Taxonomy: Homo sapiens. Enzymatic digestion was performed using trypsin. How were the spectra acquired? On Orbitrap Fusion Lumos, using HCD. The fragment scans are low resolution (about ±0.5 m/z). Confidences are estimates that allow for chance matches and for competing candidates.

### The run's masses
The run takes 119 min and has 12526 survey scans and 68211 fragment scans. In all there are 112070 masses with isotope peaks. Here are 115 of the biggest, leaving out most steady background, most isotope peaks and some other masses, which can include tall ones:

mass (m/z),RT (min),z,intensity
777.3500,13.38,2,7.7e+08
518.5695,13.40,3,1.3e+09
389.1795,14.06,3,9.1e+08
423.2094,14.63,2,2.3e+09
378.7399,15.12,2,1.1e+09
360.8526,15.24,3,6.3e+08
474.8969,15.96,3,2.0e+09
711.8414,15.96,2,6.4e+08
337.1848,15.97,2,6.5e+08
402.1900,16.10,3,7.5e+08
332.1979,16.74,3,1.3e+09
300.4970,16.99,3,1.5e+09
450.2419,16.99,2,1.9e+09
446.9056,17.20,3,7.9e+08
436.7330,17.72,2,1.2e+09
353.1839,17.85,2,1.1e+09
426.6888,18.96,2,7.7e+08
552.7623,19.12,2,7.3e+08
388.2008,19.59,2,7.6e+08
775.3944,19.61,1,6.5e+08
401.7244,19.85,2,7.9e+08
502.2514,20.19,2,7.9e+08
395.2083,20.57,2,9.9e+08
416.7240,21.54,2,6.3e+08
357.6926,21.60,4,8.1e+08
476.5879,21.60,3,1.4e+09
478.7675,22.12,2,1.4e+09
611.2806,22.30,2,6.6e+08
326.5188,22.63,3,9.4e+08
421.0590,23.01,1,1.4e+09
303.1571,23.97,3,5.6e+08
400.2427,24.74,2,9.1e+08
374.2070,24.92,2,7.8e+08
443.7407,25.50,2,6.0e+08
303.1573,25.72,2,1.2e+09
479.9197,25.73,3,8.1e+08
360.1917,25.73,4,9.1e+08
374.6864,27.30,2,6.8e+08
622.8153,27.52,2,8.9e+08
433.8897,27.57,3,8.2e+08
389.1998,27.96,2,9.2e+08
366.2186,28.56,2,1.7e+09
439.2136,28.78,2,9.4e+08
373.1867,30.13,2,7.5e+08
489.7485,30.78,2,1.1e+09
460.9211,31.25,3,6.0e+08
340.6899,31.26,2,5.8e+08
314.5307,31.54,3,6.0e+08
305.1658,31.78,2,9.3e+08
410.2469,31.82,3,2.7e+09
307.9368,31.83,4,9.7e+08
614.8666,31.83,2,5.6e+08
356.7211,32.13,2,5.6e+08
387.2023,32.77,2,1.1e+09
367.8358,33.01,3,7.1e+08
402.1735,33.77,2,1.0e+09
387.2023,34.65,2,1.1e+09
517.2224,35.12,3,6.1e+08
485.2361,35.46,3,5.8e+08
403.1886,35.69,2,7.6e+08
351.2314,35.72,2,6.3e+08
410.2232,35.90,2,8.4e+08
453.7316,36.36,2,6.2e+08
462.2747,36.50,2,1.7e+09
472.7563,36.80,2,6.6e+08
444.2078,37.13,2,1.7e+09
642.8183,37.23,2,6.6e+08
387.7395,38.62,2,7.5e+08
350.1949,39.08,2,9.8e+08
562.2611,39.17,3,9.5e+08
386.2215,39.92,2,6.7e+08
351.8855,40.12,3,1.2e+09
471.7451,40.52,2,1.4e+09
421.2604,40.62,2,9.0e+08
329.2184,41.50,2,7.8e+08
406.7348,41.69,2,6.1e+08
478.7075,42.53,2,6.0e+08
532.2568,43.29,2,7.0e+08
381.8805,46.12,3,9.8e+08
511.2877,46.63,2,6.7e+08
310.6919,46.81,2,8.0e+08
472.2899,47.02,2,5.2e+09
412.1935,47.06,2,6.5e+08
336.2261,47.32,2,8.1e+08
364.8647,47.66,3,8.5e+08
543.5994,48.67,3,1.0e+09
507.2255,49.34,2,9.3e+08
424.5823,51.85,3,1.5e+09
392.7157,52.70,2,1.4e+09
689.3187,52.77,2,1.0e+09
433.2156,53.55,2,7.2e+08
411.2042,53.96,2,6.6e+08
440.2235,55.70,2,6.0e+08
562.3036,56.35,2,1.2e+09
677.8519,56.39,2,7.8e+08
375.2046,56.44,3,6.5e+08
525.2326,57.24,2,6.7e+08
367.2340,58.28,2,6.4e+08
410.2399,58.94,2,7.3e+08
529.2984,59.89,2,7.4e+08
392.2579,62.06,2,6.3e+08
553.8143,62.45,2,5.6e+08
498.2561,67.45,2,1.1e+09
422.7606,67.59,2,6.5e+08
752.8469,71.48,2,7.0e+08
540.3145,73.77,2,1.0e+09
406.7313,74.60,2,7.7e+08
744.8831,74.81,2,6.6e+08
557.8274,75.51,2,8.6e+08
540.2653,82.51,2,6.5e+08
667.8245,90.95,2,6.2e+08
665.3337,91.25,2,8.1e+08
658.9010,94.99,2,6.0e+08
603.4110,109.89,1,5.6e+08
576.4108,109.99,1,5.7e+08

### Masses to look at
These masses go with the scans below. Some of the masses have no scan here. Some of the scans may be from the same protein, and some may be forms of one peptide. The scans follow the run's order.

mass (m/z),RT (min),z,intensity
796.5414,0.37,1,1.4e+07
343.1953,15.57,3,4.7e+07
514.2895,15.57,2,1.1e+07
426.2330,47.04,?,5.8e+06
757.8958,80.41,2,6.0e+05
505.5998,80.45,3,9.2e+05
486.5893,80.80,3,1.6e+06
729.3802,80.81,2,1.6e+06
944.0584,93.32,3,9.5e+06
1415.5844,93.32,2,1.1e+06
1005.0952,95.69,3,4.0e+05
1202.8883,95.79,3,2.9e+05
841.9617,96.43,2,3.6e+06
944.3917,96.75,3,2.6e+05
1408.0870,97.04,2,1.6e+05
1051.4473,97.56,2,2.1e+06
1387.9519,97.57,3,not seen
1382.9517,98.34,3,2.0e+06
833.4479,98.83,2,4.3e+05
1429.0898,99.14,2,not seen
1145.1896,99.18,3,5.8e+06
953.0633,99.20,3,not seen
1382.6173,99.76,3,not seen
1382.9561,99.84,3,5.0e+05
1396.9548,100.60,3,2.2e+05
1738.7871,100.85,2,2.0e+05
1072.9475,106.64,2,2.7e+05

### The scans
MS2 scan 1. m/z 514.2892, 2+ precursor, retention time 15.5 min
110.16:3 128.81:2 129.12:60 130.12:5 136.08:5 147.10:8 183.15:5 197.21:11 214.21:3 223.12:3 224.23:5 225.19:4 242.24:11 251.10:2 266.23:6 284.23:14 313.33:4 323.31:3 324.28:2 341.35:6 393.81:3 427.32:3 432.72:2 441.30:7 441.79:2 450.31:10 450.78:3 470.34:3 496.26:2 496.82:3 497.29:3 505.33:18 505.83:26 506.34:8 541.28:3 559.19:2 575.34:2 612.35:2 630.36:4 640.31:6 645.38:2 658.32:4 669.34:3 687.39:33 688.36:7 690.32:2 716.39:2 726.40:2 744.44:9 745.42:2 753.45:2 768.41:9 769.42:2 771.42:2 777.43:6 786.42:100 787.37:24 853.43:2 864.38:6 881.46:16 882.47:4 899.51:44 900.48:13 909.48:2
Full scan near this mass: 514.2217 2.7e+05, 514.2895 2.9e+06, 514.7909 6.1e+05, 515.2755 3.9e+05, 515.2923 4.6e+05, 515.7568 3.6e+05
Best candidate: KIVGC[Carbamidomethyl]SVHK
Estimated confidence: 99%
Marked peaks: 147.10 = y1+; 284.23 = y2+; 470.34 = y4+; 630.36 = y5+; 687.39 = y6+; 786.42 = y7+; 393.81 = y7++; 899.51 = y8+; 450.31 = y8++; 242.24 = b2+; 341.35 = b3+; 645.38 = b6+; 744.44 = b7+; 881.46 = b8+; 129.12 = y1-H2O+; 266.23 = y2-H2O+; 612.35 = y5-H2O+; 669.34 = y6-H2O+; 768.41 = y7-H2O+; 224.23 = b2-H2O+; 323.31 = b3-H2O+; 541.28 = b5-NH3+; 726.40 = b7-H2O+; 864.38 = b8-NH3+; 214.21 = a2+; 313.33 = a3+; 505.33 = precursor-H2O++; 110.16 = immonium H; 688.36 = y6+ isotope; 745.42 = b7+ isotope; 787.37 = y7+ isotope; 900.48 = y8+ isotope

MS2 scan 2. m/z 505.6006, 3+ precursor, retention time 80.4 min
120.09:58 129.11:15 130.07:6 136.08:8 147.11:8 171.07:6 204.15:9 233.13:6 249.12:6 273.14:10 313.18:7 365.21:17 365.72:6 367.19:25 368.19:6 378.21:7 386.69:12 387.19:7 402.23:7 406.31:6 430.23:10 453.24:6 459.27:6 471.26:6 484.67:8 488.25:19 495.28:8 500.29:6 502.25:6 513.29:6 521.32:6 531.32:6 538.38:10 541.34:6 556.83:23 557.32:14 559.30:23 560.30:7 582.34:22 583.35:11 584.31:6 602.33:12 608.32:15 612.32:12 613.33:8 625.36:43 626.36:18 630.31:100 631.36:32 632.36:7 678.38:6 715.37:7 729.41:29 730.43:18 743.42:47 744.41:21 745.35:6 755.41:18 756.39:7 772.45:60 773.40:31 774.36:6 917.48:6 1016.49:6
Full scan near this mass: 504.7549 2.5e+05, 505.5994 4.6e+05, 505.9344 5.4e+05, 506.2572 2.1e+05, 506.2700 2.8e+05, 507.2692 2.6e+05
Best candidate: KSDVEAIFSK[Carbamyl]YGK
Estimated confidence: 90%
Marked peaks: 147.11 = y1+; 204.15 = y2+; 367.19 = y3+; 538.38 = y4+; 625.36 = y5+; 772.45 = y6+; 386.69 = y6++; 430.23 = b4+; 559.30 = b5+; 630.31 = b6+; 743.42 = b7+; 129.11 = y1-H2O+; 521.32 = y4-NH3+; 608.32 = y5-NH3+; 755.41 = y6-NH3+; 541.34 = b5-H2O+; 612.32 = b6-H2O+; 402.23 = a4+; 531.32 = a5+; 120.09 = immonium F; 136.08 = immonium Y; 368.19 = y3+ isotope; 560.30 = b5+ isotope; 626.36 = y5+ isotope; 631.36 = b6+ isotope; 744.41 = b7+ isotope; 756.39 = y6-NH3+ isotope; 773.40 = y6+ isotope

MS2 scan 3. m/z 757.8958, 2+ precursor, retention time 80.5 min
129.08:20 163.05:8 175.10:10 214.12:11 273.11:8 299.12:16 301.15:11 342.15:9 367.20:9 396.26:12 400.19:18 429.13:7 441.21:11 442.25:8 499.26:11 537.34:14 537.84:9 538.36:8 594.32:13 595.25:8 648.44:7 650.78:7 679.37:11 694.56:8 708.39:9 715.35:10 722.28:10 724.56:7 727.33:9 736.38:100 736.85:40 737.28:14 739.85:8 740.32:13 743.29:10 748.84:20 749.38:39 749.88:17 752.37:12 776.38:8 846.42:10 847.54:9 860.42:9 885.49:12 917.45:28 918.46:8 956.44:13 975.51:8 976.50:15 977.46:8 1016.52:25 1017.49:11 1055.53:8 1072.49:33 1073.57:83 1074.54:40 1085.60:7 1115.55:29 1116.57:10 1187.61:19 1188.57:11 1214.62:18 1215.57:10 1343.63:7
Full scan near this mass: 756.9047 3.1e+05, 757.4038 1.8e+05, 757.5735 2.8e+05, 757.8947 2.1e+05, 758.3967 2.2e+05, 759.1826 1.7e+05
Best candidate: KSDVEAIFSK[Carbamyl]YGK
Estimated confidence: 40%
Lower-ranked matches: another sequence or form (prob. 60%)
Marked peaks: 367.20 = y3+; 885.49 = y7+; 956.44 = y8+; 1085.60 = y9+; 650.78 = y11++; 743.29 = b7+; 129.08 = y1-H2O+; 749.38 = precursor-H2O++

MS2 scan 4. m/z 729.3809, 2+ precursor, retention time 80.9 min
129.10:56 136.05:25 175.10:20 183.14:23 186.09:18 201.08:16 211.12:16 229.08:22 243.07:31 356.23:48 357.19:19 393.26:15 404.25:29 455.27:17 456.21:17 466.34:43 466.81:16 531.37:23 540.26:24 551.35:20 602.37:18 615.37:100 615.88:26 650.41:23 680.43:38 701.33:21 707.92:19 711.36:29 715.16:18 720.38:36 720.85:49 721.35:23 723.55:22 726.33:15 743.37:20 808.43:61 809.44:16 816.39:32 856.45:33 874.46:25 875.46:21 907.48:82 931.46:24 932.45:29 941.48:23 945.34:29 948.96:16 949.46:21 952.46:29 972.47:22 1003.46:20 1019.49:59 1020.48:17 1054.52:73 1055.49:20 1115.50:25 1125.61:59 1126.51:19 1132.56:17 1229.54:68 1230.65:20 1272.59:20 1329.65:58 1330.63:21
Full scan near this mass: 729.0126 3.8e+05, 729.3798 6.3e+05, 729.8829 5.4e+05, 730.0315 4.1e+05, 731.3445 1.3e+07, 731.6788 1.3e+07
Best candidate: KGFAFVQYVNER
Estimated confidence: 99%
Marked peaks: 175.10 = y1+; 680.43 = y5+; 808.43 = y6+; 907.48 = y7+; 1054.52 = y8+; 1125.61 = y9+; 1272.59 = y10+; 1329.65 = y11+; 186.09 = b2+; 404.25 = b4+; 551.35 = b5+; 650.41 = b6+; 941.48 = b8+; 720.85 = precursor-H2O++; 136.05 = immonium Y; 809.44 = y6+ isotope; 1055.49 = y8+ isotope; 1126.51 = y9+ isotope; 1330.63 = y11+ isotope

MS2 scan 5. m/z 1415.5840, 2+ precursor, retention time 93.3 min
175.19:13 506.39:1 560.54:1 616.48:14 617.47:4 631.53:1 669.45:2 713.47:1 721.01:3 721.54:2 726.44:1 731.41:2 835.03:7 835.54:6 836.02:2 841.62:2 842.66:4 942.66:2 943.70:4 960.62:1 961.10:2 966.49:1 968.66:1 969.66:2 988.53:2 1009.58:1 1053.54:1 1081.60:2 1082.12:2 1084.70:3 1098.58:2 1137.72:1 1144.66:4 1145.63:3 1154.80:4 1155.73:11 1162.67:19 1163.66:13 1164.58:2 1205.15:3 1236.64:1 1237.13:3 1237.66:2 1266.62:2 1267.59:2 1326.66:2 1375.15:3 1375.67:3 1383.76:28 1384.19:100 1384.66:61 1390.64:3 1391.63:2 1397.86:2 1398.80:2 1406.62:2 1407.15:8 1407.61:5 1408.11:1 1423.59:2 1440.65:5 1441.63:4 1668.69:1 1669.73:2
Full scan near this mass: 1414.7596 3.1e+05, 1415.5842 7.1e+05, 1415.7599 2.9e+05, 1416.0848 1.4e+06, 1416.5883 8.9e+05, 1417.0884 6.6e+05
Best candidate: SAAEM[Oxidation]YGSSFDLDYDFQRDYYDR
Estimated confidence: 99%
Marked peaks: 175.19 = y1+; 616.48 = y4+; 731.41 = y5+; 1162.67 = y8+; 1440.65 = y10+; 835.03 = y12++; 1390.64 = b13+; 617.47 = y4+ isotope; 1163.66 = y8+ isotope; 1391.63 = b13+ isotope; 1441.63 = y10+ isotope

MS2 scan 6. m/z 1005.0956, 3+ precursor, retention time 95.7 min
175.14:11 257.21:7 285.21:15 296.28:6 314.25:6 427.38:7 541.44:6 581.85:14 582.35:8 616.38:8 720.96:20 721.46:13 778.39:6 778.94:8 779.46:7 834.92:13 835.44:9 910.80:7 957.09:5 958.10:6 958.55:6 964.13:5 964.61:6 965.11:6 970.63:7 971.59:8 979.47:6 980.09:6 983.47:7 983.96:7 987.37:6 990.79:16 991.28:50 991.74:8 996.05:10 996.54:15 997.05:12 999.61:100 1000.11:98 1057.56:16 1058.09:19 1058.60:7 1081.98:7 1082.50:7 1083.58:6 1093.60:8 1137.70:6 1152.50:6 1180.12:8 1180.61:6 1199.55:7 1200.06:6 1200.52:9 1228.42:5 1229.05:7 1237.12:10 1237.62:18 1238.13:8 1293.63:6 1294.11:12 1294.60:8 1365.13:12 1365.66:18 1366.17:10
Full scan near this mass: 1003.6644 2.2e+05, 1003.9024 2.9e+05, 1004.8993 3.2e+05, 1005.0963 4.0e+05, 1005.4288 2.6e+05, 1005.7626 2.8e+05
Best candidate: [Carbamyl]-RSAAEMYGSSFDLDYDFQRDYYDR
Estimated confidence: 35%
Lower-ranked matches: another sequence or form (prob. 65%)
Marked peaks: 175.14 = y1+; 616.38 = y4+; 581.85 = y8++; 834.92 = y12++; 1228.42 = y19++; 996.54 = b9+; 1000.11 = b17++; 1199.55 = b20++; 957.09 = y14-H2O++; 979.47 = b9-NH3+; 720.96 = y10++ or b13-H2O++; 991.28 = b17-H2O++ or b17-NH3++

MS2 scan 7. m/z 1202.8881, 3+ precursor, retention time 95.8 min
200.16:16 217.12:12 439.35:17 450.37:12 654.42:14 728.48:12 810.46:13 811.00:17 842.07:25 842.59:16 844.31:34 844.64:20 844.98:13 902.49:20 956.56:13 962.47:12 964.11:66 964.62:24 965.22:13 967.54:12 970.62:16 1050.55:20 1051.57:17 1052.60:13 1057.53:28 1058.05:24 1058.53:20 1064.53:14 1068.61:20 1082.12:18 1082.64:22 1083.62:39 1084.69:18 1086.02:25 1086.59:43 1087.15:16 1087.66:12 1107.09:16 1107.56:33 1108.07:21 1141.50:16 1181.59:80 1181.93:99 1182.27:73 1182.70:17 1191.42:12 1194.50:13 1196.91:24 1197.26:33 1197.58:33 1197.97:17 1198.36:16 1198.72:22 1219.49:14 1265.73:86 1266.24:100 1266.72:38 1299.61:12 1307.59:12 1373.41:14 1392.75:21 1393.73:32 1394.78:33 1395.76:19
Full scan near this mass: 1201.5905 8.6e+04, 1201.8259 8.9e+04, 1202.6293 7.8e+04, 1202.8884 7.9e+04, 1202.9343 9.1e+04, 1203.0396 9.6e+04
Best candidate: none found

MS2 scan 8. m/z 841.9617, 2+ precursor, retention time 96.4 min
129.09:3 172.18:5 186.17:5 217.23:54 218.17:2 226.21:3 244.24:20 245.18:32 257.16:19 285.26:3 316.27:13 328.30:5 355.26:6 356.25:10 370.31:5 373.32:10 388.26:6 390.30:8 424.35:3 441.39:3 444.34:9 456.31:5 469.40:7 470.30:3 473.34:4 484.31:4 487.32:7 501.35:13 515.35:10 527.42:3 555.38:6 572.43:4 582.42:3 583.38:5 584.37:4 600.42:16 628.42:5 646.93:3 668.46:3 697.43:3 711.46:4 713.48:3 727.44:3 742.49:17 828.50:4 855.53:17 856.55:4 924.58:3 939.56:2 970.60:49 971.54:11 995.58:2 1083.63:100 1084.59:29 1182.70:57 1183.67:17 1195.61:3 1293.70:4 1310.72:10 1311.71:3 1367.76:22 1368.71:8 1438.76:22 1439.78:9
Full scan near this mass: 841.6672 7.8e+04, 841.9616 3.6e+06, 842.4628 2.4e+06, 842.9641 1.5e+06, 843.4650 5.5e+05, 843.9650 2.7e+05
Best candidate: MIAGQVLDINLAAEPK
Estimated confidence: 99%
Marked peaks: 244.24 = y2+; 444.34 = y4+; 515.35 = y5+; 628.42 = y6+; 742.49 = y7+; 855.53 = y8+; 970.60 = y9+; 1083.63 = y10+; 1182.70 = y11+; 1367.76 = y13+; 1438.76 = y14+; 245.18 = b2+; 316.27 = b3+; 501.35 = b5+; 600.42 = b6+; 713.48 = b7+; 828.50 = b8+; 129.09 = y1-H2O+; 226.21 = y2-H2O+; 484.31 = b5-NH3+; 582.42 = b6-H2O+; 583.38 = b6-NH3+; 924.58 = b9-NH3+; 217.23 = a2+; 473.34 = a5+; 572.43 = a6+; 356.25 = y3-NH3+ or b4-NH3+; 373.32 = y3+ or b4+; 1310.72 = y12+ or b13+; 856.55 = y8+ isotope; 971.54 = y9+ isotope; 1084.59 = y10+ isotope; 1183.67 = y11+ isotope; 1368.71 = y13+ isotope

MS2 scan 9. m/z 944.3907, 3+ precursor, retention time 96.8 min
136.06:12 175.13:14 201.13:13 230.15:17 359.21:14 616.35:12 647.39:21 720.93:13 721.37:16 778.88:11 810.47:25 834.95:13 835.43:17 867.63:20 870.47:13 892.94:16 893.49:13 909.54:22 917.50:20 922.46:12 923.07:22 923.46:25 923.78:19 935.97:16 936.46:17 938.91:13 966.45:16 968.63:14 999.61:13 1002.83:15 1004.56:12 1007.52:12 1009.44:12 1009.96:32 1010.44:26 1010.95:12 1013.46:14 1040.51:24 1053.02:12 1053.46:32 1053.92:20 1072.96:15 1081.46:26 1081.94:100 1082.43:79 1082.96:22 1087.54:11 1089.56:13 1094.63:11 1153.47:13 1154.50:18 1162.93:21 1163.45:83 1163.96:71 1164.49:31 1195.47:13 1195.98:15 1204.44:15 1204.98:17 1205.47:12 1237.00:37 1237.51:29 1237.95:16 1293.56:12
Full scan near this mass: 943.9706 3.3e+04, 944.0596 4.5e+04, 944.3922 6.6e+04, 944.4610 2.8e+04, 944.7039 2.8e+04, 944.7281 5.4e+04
Best candidate: SAAEM[Oxidation]YGSSFDLDYDFQ[Deamidated]RDYYDR
Estimated confidence: 60%
Lower-ranked matches: another sequence or form (prob. 40%)
Marked peaks: 1009.96 = y15++; 1053.46 = y16++; 1081.94 = y17++; 1237.00 = y19++; 1162.93 = b11+; 1163.45 = y18++ or y8+

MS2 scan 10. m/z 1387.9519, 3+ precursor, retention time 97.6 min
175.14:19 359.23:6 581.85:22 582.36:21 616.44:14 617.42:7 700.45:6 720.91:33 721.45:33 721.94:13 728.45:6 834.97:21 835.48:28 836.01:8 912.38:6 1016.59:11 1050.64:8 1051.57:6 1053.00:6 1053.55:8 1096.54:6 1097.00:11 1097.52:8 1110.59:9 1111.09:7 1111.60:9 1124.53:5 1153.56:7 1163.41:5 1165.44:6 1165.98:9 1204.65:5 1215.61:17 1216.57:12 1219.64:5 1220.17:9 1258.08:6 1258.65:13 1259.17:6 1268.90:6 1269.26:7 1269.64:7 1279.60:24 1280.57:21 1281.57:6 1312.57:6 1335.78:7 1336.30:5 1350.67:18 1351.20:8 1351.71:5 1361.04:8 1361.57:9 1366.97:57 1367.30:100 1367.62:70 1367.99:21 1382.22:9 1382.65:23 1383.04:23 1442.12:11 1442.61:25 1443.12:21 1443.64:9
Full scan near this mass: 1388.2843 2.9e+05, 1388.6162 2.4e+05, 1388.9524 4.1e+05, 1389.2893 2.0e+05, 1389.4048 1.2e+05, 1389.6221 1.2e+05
Best candidate: SAAEM[Oxidation]YGSVTEHPSPSPLLSSSFDLDYDFQRDYYDR
Estimated confidence: 90%
Marked peaks: 175.14 = y1+; 616.44 = y4+; 581.85 = y8++; 720.91 = y10++; 834.97 = y12++; 1053.00 = y16++; 1096.54 = y17++; 1258.08 = y20++; 1442.61 = y24++; 1050.64 = y26+++; 1165.44 = y30+++; 1268.90 = y32+++; 359.23 = b4+; 912.38 = b9+; 1279.60 = b12+; 1361.57 = b26++; 1443.12 = b27++; 1124.53 = b11-H2O+; 1382.22 = precursor-H2O+++; 617.42 = y4+ isotope; 1280.57 = b12+ isotope

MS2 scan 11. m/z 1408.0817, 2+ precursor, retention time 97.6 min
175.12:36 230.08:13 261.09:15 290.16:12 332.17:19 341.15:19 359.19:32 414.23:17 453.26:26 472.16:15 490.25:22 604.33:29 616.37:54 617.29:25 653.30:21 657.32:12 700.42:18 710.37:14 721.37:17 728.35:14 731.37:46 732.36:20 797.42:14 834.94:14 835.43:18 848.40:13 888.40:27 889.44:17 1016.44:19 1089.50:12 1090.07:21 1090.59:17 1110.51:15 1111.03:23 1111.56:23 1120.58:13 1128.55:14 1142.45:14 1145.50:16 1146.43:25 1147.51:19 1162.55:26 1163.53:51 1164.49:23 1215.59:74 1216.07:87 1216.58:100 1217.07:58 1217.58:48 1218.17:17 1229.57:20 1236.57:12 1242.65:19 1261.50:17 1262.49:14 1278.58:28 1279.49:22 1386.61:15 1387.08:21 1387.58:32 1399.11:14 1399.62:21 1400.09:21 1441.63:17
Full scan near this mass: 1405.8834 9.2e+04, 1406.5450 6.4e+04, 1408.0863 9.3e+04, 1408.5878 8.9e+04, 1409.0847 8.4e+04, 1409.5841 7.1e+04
Relative to scan 5, the neutral mass is about 15.00 Da lighter. Recurring here: scan 5's y1+, y4+, y5+ and y12++.
Best candidate: SAAEMYGSSFDLDYDFQR[Deamidated]DYYDR
Estimated confidence: 85%
Lower-ranked matches: another sequence or form (prob. 15%)
Marked peaks: 175.12 = y1+; 290.16 = y2+; 453.26 = y3+; 616.37 = y4+; 731.37 = y5+; 888.40 = y6+; 1016.44 = y7+; 1163.53 = y8+; 1278.58 = y9+; 1441.63 = y10+; 835.43 = y12++; 230.08 = b3+; 359.19 = b4+; 490.25 = b5+; 653.30 = b6+; 710.37 = b7+; 797.42 = b8+; 1146.43 = b11+; 1145.50 = y8-H2O+; 341.15 = b4-H2O+; 472.16 = b5-H2O+; 1128.55 = b11-H2O+; 1399.11 = precursor-H2O++; 617.29 = y4+ isotope; 732.36 = y5+ isotope; 889.44 = y6+ isotope; 1147.51 = b11+ isotope; 1164.49 = y8+ isotope; 1279.49 = y9+ isotope

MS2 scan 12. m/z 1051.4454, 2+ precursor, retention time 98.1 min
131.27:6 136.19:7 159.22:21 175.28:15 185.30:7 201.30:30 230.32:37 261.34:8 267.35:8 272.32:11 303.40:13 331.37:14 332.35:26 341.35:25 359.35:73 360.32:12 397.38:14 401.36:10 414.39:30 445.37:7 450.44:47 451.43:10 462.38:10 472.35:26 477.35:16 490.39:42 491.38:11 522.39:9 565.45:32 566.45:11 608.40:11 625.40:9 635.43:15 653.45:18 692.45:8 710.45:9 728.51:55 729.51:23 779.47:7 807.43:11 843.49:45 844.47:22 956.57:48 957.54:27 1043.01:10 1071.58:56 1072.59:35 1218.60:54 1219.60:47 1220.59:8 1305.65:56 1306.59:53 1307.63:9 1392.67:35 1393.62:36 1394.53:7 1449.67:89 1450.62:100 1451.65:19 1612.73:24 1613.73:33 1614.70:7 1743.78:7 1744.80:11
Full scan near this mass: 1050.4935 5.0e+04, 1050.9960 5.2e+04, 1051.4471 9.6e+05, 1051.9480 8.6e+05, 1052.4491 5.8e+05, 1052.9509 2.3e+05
Compared with scan 11, this peptide measures about 713.27 Da lighter. The peaks in common include scan 11's b3+, b4+, b5+, b6+, b7+ and y1+. Shifted by that mass: that scan's y7+ to 303.40 (y2+ here), y8+ to 450.44 (y3+ here), y9+ to 565.45 (y4+ here), y10+ to 728.51 (y5+ here).
Best candidate: SAAEMYGSSFDLDYDFQR
Estimated confidence: 99%
Marked peaks: 175.28 = y1+; 303.40 = y2+; 450.44 = y3+; 565.45 = y4+; 728.51 = y5+; 843.49 = y6+; 956.57 = y7+; 1071.58 = y8+; 1218.60 = y9+; 1305.65 = y10+; 1392.67 = y11+; 1449.67 = y12+; 1612.73 = y13+; 1743.78 = y14+; 159.22 = b2+; 230.32 = b3+; 359.35 = b4+; 490.39 = b5+; 653.45 = b6+; 710.45 = b7+; 341.35 = b4-H2O+; 472.35 = b5-H2O+; 635.43 = b6-H2O+; 692.45 = b7-H2O+; 779.47 = b8-H2O+; 131.27 = a2+; 331.37 = a4+; 462.38 = a5+; 625.40 = a6+; 136.19 = immonium Y; 360.32 = b4+ isotope; 451.43 = y3+ isotope; 491.38 = b5+ isotope; 566.45 = y4+ isotope; 729.51 = y5+ isotope; 844.47 = y6+ isotope; 957.54 = y7+ isotope; 1072.59 = y8+ isotope; 1219.60 = y9+ isotope; 1306.59 = y10+ isotope; 1393.62 = y11+ isotope; 1450.62 = y12+ isotope

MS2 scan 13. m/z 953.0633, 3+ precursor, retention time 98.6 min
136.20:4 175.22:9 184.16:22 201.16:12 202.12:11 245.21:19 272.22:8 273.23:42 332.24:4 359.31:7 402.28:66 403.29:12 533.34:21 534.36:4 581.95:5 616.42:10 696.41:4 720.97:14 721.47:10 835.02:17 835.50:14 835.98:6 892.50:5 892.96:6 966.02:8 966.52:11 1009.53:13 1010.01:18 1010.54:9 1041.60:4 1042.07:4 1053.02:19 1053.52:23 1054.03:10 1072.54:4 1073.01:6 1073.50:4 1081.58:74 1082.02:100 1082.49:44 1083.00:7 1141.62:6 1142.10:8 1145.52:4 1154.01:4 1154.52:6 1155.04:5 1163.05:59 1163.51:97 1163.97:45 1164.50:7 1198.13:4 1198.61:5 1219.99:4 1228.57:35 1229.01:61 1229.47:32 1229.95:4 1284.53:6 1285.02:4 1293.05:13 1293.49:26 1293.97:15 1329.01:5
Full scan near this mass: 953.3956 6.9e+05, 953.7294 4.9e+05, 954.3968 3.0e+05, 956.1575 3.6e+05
Relative to scan 5, this peptide measures about 27.01 Da heavier. Recurring here: scan 5's y1+, y4+ and y12++.
Best candidate: [Carbamyl]-SAAEMYGSSFDLDYDFQRDYYDR
Estimated confidence: 90%
Marked peaks: 175.22 = y1+; 616.42 = y4+; 581.95 = y8++; 720.97 = y10++; 835.02 = y12++; 892.50 = y13++; 966.02 = y14++; 1009.53 = y15++; 1053.02 = y16++; 1081.58 = y17++; 1163.05 = y18++; 1228.57 = y19++; 1293.49 = y20++; 1329.01 = y21++; 273.23 = b3+; 402.28 = b4+; 533.34 = b5+; 696.41 = b6+; 272.22 = y2-H2O+; 1145.52 = y8-NH3+; 1072.54 = y17-H2O++; 184.16 = b2-H2O+; 245.21 = a3+; 136.20 = immonium Y; 403.29 = b4+ isotope; 534.36 = b5+ isotope

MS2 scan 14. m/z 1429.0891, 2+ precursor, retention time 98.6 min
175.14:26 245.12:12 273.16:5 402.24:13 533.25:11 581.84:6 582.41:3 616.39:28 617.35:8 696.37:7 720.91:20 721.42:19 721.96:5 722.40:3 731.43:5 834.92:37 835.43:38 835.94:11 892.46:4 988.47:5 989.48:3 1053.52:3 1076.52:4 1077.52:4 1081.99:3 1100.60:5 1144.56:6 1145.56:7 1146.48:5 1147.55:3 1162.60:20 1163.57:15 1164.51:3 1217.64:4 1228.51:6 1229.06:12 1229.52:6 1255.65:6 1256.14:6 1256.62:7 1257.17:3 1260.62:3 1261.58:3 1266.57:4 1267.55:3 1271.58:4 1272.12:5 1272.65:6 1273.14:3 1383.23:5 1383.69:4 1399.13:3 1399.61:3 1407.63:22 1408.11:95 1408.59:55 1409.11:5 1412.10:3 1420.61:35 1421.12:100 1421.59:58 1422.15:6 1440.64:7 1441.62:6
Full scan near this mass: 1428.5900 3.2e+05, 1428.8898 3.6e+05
The same neutral mass as scan 13, at another charge and at about the same time. Recurring here: scan 13's b4+, b5+, b6+, y1+, y4+, y12++ and y13++.
Best candidate: [Carbamyl]-SAAEMYGSSFDLDYDFQRDYYDR
Estimated confidence: 90%
Marked peaks: 175.14 = y1+; 616.39 = y4+; 731.43 = y5+; 1162.60 = y8+; 1440.64 = y10+; 834.92 = y12++; 892.46 = y13++; 402.24 = b4+; 533.25 = b5+; 696.37 = b6+; 1144.56 = y8-H2O+; 1145.56 = y8-NH3+; 1260.62 = y9-NH3+; 1399.61 = b13-H2O+; 245.12 = a3+; 617.35 = y4+ isotope; 1146.48 = y8-NH3+ isotope; 1163.57 = y8+ isotope; 1441.62 = y10+ isotope

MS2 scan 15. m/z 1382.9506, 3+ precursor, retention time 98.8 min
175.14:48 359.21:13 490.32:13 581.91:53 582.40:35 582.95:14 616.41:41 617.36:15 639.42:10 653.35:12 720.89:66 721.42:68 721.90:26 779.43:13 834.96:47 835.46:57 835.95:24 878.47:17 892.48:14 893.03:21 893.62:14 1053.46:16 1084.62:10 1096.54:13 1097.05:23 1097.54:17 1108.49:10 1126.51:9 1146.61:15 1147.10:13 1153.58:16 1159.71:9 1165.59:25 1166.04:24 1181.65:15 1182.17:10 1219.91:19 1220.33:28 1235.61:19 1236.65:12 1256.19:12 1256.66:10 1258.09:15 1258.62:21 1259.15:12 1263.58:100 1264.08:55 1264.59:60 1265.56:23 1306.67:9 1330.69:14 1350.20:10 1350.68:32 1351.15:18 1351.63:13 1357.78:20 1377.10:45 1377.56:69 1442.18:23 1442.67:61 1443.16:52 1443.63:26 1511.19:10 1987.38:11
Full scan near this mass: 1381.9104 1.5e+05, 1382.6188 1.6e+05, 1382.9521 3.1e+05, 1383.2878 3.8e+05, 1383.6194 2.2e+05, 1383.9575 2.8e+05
Compared with scan 10, this peptide measures about 15.00 Da lighter. Recurring here: scan 10's b4+, y1+, y4+, y12++, y16++, y24++ and y30+++.
Best candidate: SAAEMYGSVTEHPSPSPLLSSSFDLDYDFQ[Deamidated]RDYYDR
Estimated confidence: 60%
Lower-ranked matches: SAAEMYGSVTEHPSPSPLLSSSFDLDYDFQRDYYDR isolated at M+1 (prob. 15%); another sequence or form (prob. 25%)
A deamidated peptide is hard to tell from a heavier isotope of the unmodified one.
Marked peaks for the leading candidate: 175.14 = y1+; 616.41 = y4+; 582.40 = y8++; 721.42 = y10++; 835.46 = y12++; 893.03 = y13++; 1053.46 = y16++; 1097.05 = y17++; 1153.58 = y18++; 1258.62 = y20++; 1350.68 = y22++; 1442.67 = y24++; 1511.19 = y25++; 1084.62 = y27+++; 1165.59 = y30+++; 1220.33 = y31+++; 1306.67 = y33+++; 1330.69 = y34+++; 359.21 = b4+; 490.32 = b5+; 653.35 = b6+; 1126.51 = b11+; 1263.58 = b12+; 1182.17 = b23++; 878.47 = b9-H2O+; 1235.61 = a12+; 1108.49 = b11-H2O+ or b22++; 1146.61 = y8-NH3+ or y29+++; 1377.10 = precursor-H2O+++; 617.36 = y4+ isotope

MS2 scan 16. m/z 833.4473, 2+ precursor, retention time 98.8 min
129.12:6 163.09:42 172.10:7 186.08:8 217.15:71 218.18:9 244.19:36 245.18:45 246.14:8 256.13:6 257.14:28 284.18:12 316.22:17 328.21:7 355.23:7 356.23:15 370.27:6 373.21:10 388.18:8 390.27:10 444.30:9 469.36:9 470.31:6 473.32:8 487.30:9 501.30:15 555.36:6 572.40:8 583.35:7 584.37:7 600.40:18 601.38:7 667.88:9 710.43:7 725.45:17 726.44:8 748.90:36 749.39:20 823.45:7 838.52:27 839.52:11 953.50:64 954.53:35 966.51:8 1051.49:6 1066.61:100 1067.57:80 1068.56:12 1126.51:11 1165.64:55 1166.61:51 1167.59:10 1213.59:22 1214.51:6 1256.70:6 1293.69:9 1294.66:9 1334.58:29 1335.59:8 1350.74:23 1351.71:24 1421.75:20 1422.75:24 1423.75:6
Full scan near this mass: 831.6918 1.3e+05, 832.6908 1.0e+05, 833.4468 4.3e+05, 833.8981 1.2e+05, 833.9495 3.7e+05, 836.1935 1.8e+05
Compared with scan 8, this peptide measures about 17.03 Da lighter. Shared peaks include that scan's b2+, b3+, b5+, b6+, y2+ and y4+. Moved by the same mass: scan 8's y7+ to 725.45, y8+ to 838.52, y9+ to 953.50, y10+ to 1066.61, y11+ to 1165.64.
Best candidate: MIAGQVLDIN[Ammonia-loss]LAAEPK
Estimated confidence: 70%
Lower-ranked matches: another sequence or form (prob. 30%)
Marked peaks: 244.19 = y2+; 444.30 = y4+; 725.45 = y7+; 838.52 = y8+; 953.50 = y9+; 1066.61 = y10+; 1165.64 = y11+; 1350.74 = y13+; 1421.75 = y14+; 245.18 = b2+; 316.22 = b3+; 501.30 = b5+; 600.40 = b6+; 1422.75 = b14+; 129.12 = y1-H2O+; 583.35 = b6-NH3+; 217.15 = a2+; 473.32 = a5+; 572.40 = a6+; 356.23 = y3-NH3+ or b4-NH3+; 373.21 = y3+ or b4+; 1293.69 = y12+ or b13+; 601.38 = b6+ isotope; 726.44 = y7+ isotope; 839.52 = y8+ isotope; 954.53 = y9+ isotope; 1067.57 = y10+ isotope; 1166.61 = y11+ isotope; 1351.71 = y13+ isotope; 1423.75 = b14+ isotope

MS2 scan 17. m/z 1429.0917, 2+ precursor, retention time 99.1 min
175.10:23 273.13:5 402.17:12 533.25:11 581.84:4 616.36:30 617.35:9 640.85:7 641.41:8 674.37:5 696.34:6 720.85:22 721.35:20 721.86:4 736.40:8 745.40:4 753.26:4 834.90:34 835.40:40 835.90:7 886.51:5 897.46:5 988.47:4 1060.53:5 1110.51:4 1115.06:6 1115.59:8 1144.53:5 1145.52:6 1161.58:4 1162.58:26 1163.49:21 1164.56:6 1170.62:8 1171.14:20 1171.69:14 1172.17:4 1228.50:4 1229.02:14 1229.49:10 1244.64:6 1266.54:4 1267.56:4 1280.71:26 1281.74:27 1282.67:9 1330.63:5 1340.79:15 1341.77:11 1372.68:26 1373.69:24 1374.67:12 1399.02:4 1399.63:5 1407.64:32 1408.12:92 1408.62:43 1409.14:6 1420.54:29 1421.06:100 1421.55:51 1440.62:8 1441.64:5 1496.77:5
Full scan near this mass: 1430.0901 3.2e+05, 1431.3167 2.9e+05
Best candidate: [Carbamyl]-SAAEMYGSSFDLDYDFQRDYYDR
Estimated confidence: 40%
Lower-ranked matches: another sequence or form (prob. 60%)
Marked peaks: 175.10 = y1+; 616.36 = y4+; 1162.58 = y8+; 1440.62 = y10+; 834.90 = y12++; 1228.50 = y19++; 402.17 = b4+; 533.25 = b5+; 696.34 = b6+; 753.26 = b7+; 1144.53 = y8-H2O+; 1145.52 = y8-NH3+; 1399.63 = b13-H2O+; 1421.06 = precursor-NH3++; 617.35 = y4+ isotope; 1163.49 = y8+ isotope; 1441.64 = y10+ isotope

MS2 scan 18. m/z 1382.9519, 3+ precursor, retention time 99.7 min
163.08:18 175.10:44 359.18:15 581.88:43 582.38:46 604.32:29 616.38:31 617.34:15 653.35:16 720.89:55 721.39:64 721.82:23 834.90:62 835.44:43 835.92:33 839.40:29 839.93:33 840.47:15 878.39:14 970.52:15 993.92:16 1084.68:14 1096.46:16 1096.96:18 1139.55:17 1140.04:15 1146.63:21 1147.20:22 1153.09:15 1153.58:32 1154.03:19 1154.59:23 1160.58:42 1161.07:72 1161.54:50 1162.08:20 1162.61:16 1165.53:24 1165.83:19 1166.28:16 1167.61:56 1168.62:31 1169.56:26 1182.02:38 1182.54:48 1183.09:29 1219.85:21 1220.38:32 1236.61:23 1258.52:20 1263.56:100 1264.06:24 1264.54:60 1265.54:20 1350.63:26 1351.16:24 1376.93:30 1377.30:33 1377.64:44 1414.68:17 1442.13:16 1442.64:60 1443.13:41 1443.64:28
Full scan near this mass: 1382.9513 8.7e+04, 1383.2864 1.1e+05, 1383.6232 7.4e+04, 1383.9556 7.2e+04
Best candidate: SAAEMYGSVTEHPSPSPLLSSSFDLDYDFQRDYYDR isolated at M+1
Estimated confidence: 75%
Lower-ranked matches: SAAEMYGSVTEHPSPSPLLSSSFDLDYDFQ[Deamidated]RDYYDR (prob. 10%); another sequence or form (prob. 15%)
A deamidated peptide is hard to tell from a heavier isotope of the unmodified one.
Marked peaks for the leading candidate: 175.10 = y1+; 616.38 = y4+; 581.88 = y8++; 720.89 = y10++; 834.90 = y12++; 1096.46 = y17++; 1153.09 = y18++; 1258.52 = y20++; 839.40 = y20+++; 1442.64 = y24++; 1165.53 = y30+++; 1219.85 = y31+++; 359.18 = b4+; 653.35 = b6+; 1263.56 = b12+; 1182.54 = b23++; 1139.55 = b31+++; 878.39 = b9-H2O+; 1376.93 = precursor-H2O+++; 617.34 = y4+ isotope

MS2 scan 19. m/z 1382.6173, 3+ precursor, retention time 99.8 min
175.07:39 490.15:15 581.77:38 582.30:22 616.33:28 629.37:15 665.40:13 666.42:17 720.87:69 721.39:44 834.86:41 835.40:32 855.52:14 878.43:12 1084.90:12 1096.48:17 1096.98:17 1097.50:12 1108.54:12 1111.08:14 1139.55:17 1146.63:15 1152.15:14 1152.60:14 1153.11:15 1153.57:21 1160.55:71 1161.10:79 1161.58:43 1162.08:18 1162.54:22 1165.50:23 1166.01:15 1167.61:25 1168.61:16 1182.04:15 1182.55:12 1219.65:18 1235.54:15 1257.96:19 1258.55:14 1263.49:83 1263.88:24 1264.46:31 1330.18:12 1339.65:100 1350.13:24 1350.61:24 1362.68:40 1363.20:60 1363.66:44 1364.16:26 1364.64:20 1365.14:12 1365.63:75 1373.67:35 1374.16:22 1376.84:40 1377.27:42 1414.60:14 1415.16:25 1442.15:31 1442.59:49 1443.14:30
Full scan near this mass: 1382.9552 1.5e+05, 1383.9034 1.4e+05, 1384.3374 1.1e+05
Relative to scan 10, the neutral mass is about 16.00 Da lighter. Recurring here: scan 10's y4+, y8++, y10++, y12++, y17++, y20++, y24++ and y30+++. Moved by the same mass: that scan's b12+ to 1263.49.
Best candidate: SAAEMYGSVTEHPSPSPLLSSSFDLDYDFQRDYYDR
Estimated confidence: 90%
Marked peaks: 175.07 = y1+; 616.33 = y4+; 581.77 = y8++; 720.87 = y10++; 834.86 = y12++; 1096.48 = y17++; 1153.11 = y18++; 1257.96 = y20++; 1350.13 = y22++; 1442.59 = y24++; 1165.50 = y30+++; 1219.65 = y31+++; 1330.18 = y34+++; 490.15 = b5+; 1263.49 = b12+; 1182.04 = b23++; 1139.55 = b31+++; 878.43 = b9-H2O+; 1235.54 = a12+; 1108.54 = b22++ or b11-H2O+; 1376.84 = precursor-H2O+++

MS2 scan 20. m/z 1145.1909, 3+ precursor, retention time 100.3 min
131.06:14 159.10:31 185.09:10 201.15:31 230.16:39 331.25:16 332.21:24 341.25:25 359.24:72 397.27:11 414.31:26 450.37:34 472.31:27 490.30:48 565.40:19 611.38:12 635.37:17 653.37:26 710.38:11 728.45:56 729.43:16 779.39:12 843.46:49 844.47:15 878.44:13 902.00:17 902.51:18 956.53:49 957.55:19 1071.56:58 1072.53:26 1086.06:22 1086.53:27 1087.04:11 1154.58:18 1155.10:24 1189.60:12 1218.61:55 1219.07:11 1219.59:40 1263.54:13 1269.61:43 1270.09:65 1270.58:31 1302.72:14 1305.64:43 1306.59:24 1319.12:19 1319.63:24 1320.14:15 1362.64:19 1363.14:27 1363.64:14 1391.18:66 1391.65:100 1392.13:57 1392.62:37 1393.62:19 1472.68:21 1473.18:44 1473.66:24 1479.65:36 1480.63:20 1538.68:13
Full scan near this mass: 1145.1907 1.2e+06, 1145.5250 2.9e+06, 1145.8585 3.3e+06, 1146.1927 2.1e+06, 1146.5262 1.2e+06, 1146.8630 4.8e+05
Relative to scan 19, the neutral mass is about 712.28 Da lighter. Shared peaks include scan 19's b5+ and b12+. Moved by the same mass, divided by the ion's charge: that scan's y20++ to 902.00 (y15++ here), y24++ to 1086.06 (y19++ here).
Best candidate: SAAEMYGSVTEHPSPSPLLSSSFDLDYDFQR
Estimated confidence: 99%
Marked peaks: 450.37 = y3+; 565.40 = y4+; 728.45 = y5+; 843.46 = y6+; 956.53 = y7+; 1071.56 = y8+; 1218.61 = y9+; 1305.64 = y10+; 1479.65 = y12+; 902.00 = y15++; 1086.06 = y19++; 1154.58 = y20++; 1219.07 = y21++; 1269.61 = y22++; 1319.12 = y23++; 1363.14 = y24++; 1391.65 = y25++; 1473.18 = y26++; 1538.68 = y27++; 159.10 = b2+; 230.16 = b3+; 359.24 = b4+; 490.30 = b5+; 653.37 = b6+; 710.38 = b7+; 1263.54 = b12+; 341.25 = b4-H2O+; 472.31 = b5-H2O+; 635.37 = b6-H2O+; 779.39 = b8-H2O+; 878.44 = b9-H2O+; 131.06 = a2+; 331.25 = a4+; 729.43 = y5+ isotope; 844.47 = y6+ isotope; 957.55 = y7+ isotope; 1072.53 = y8+ isotope; 1306.59 = y10+ isotope; 1480.63 = y12+ isotope

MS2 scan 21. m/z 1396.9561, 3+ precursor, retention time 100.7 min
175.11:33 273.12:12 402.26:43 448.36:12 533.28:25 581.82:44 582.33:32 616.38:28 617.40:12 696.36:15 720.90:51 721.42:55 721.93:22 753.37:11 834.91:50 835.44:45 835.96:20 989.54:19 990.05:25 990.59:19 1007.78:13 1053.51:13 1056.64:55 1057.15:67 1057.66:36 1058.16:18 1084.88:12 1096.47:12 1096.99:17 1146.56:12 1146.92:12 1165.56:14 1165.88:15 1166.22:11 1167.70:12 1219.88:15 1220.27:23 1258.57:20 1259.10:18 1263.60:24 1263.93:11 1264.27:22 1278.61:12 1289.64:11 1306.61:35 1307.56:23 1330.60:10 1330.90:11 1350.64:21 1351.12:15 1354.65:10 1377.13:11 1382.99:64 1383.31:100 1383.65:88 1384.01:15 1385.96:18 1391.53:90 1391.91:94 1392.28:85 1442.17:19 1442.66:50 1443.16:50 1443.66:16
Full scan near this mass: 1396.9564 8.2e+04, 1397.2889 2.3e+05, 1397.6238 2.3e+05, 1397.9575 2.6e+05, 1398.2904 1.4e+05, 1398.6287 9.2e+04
Best candidate: [Carbamyl]-SAAEMYGSVTEHPSPSPLLSSSFDLDYDFQRDYYDR
Estimated confidence: 40%
Lower-ranked matches: another sequence or form (prob. 60%)
Marked peaks: 175.11 = y1+; 616.38 = y4+; 581.82 = y8++; 720.90 = y10++; 834.91 = y12++; 1096.47 = y17++; 1258.57 = y20++; 1442.17 = y24++; 1007.78 = y25+++; 1146.56 = y29+++; 1165.56 = y30+++; 1219.88 = y31+++; 1263.60 = y32+++; 273.12 = b3+; 402.26 = b4+; 533.28 = b5+; 696.36 = b6+; 753.37 = b7+; 1306.61 = b12+; 990.59 = b19-H2O++; 1278.61 = a12+; 617.40 = y4+ isotope; 1307.56 = b12+ isotope

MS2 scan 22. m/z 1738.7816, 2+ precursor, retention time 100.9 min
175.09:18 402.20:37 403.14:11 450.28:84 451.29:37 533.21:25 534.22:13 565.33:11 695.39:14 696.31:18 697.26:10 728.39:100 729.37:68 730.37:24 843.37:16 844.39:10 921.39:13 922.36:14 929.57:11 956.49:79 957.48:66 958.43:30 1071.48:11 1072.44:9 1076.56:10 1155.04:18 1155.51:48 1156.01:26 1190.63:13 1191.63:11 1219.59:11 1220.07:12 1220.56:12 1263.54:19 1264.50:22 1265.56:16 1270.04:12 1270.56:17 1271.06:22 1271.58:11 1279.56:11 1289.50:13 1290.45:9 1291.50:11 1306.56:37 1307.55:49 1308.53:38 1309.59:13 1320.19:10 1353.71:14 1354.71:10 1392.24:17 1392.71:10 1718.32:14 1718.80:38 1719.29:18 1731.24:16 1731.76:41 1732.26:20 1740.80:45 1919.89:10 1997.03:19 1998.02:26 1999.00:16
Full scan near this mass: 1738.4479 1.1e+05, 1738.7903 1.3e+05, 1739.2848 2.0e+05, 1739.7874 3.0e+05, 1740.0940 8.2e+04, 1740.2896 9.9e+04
Best candidate: unknown

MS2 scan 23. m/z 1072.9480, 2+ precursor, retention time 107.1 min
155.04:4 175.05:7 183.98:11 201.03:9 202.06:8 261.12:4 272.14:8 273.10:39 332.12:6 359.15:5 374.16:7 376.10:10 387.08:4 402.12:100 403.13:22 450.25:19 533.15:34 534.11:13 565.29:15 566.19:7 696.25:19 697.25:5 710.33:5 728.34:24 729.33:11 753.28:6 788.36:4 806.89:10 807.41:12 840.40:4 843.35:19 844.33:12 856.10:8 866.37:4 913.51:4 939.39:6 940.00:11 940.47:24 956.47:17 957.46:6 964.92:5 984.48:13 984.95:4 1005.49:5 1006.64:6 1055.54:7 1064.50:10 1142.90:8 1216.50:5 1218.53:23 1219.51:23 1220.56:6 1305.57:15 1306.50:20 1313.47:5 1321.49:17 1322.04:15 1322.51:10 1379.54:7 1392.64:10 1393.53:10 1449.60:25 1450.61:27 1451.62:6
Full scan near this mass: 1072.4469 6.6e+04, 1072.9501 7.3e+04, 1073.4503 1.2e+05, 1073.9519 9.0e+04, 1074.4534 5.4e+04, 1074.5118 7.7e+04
Relative to scan 12, this peptide measures about 43.01 Da heavier. The peaks in common include scan 12's y4+, y5+, y6+, y7+, y9+, y10+, y11+ and y12+. Moved by the same mass: scan 12's b2+ to 202.06, b3+ to 273.10, b4+ to 402.12, b5+ to 533.15, b6+ to 696.25.
Best candidate: [Carbamyl]-SAAEMYGSSFDLDYDFQR
Estimated confidence: 90%
Marked peaks: 175.05 = y1+; 450.25 = y3+; 565.29 = y4+; 728.34 = y5+; 843.35 = y6+; 956.47 = y7+; 1218.53 = y9+; 1305.57 = y10+; 1392.64 = y11+; 1449.60 = y12+; 806.89 = y13++; 202.06 = b2+; 273.10 = b3+; 402.12 = b4+; 533.15 = b5+; 696.25 = b6+; 753.28 = b7+; 840.40 = b8+; 710.33 = y5-H2O+; 939.39 = y7-NH3+; 183.98 = b2-H2O+; 374.16 = a4+; 403.13 = b4+ isotope; 534.11 = b5+ isotope; 566.19 = y4+ isotope; 697.25 = b6+ isotope; 729.33 = y5+ isotope; 844.33 = y6+ isotope; 957.46 = y7+ isotope; 1393.53 = y11+ isotope; 1450.61 = y12+ isotope

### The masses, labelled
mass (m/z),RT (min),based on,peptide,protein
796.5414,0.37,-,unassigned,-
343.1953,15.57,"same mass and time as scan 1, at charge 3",KIVGC[Carbamidomethyl]SVHK,HNRNPC (or a close relative)
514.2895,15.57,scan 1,KIVGC[Carbamidomethyl]SVHK,HNRNPC (or a close relative)
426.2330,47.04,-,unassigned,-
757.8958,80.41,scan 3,KSDVEAIFSK[Carbamyl]YGK (only a guess),"HNRNPC (or a close relative), if the peptide is right"
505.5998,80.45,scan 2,KSDVEAIFSK[Carbamyl]YGK,HNRNPC (or a close relative)
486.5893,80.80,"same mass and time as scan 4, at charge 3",KGFAFVQYVNER,HNRNPC
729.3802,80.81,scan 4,KGFAFVQYVNER,HNRNPC
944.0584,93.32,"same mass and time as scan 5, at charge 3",SAAEM[Oxidation]YGSSFDLDYDFQRDYYDR,a variant or close relative of HNRNPC
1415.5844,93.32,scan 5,SAAEM[Oxidation]YGSSFDLDYDFQRDYYDR,a variant or close relative of HNRNPC
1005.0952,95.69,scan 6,[Carbamyl]-RSAAEMYGSSFDLDYDFQRDYYDR (only a guess),"a variant or close relative of HNRNPC, if the peptide is right"
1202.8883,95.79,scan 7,unassigned,-
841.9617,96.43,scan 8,MIAGQVLDINLAAEPK,HNRNPC
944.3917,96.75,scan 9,SAAEM[Oxidation]YGSSFDLDYDFQ[Deamidated]RDYYDR (uncertain),"a variant or close relative of HNRNPC, if the peptide is right"
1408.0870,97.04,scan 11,SAAEMYGSSFDLDYDFQR[Deamidated]DYYDR,a variant or close relative of HNRNPC
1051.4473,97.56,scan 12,SAAEMYGSSFDLDYDFQR,a variant or close relative of HNRNPC
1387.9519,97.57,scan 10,SAAEM[Oxidation]YGSVTEHPSPSPLLSSSFDLDYDFQRDYYDR,HNRNPC
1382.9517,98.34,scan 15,SAAEMYGSVTEHPSPSPLLSSSFDLDYDFQ[Deamidated]RDYYDR (uncertain),"HNRNPC, if the peptide is right"
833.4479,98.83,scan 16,MIAGQVLDIN[Ammonia-loss]LAAEPK (uncertain),"HNRNPC, if the peptide is right"
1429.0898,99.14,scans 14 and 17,[Carbamyl]-SAAEMYGSSFDLDYDFQRDYYDR,a variant or close relative of HNRNPC
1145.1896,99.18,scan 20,SAAEMYGSVTEHPSPSPLLSSSFDLDYDFQR,HNRNPC
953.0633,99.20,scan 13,[Carbamyl]-SAAEMYGSSFDLDYDFQRDYYDR,a variant or close relative of HNRNPC
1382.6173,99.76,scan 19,SAAEMYGSVTEHPSPSPLLSSSFDLDYDFQRDYYDR,HNRNPC
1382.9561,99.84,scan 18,SAAEMYGSVTEHPSPSPLLSSSFDLDYDFQRDYYDR isolated at M+1 (uncertain),HNRNPC
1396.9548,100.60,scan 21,[Carbamyl]-SAAEMYGSVTEHPSPSPLLSSSFDLDYDFQRDYYDR (only a guess),"HNRNPC, if the peptide is right"
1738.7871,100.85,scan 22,unassigned,-
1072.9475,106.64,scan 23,[Carbamyl]-SAAEMYGSSFDLDYDFQR,a variant or close relative of HNRNPC

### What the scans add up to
- Scans 1, 2, 4, 5, 8, 10, 11, 12, 13, 14, 18, 19, 20 and 23: 8 peptides of Heterogeneous nuclear ribonucleoproteins C1/C2 (HNRNPC, P07910) or of its close relatives. Scans 3, 6, 9, 15, 16, 17 and 21 may belong here too.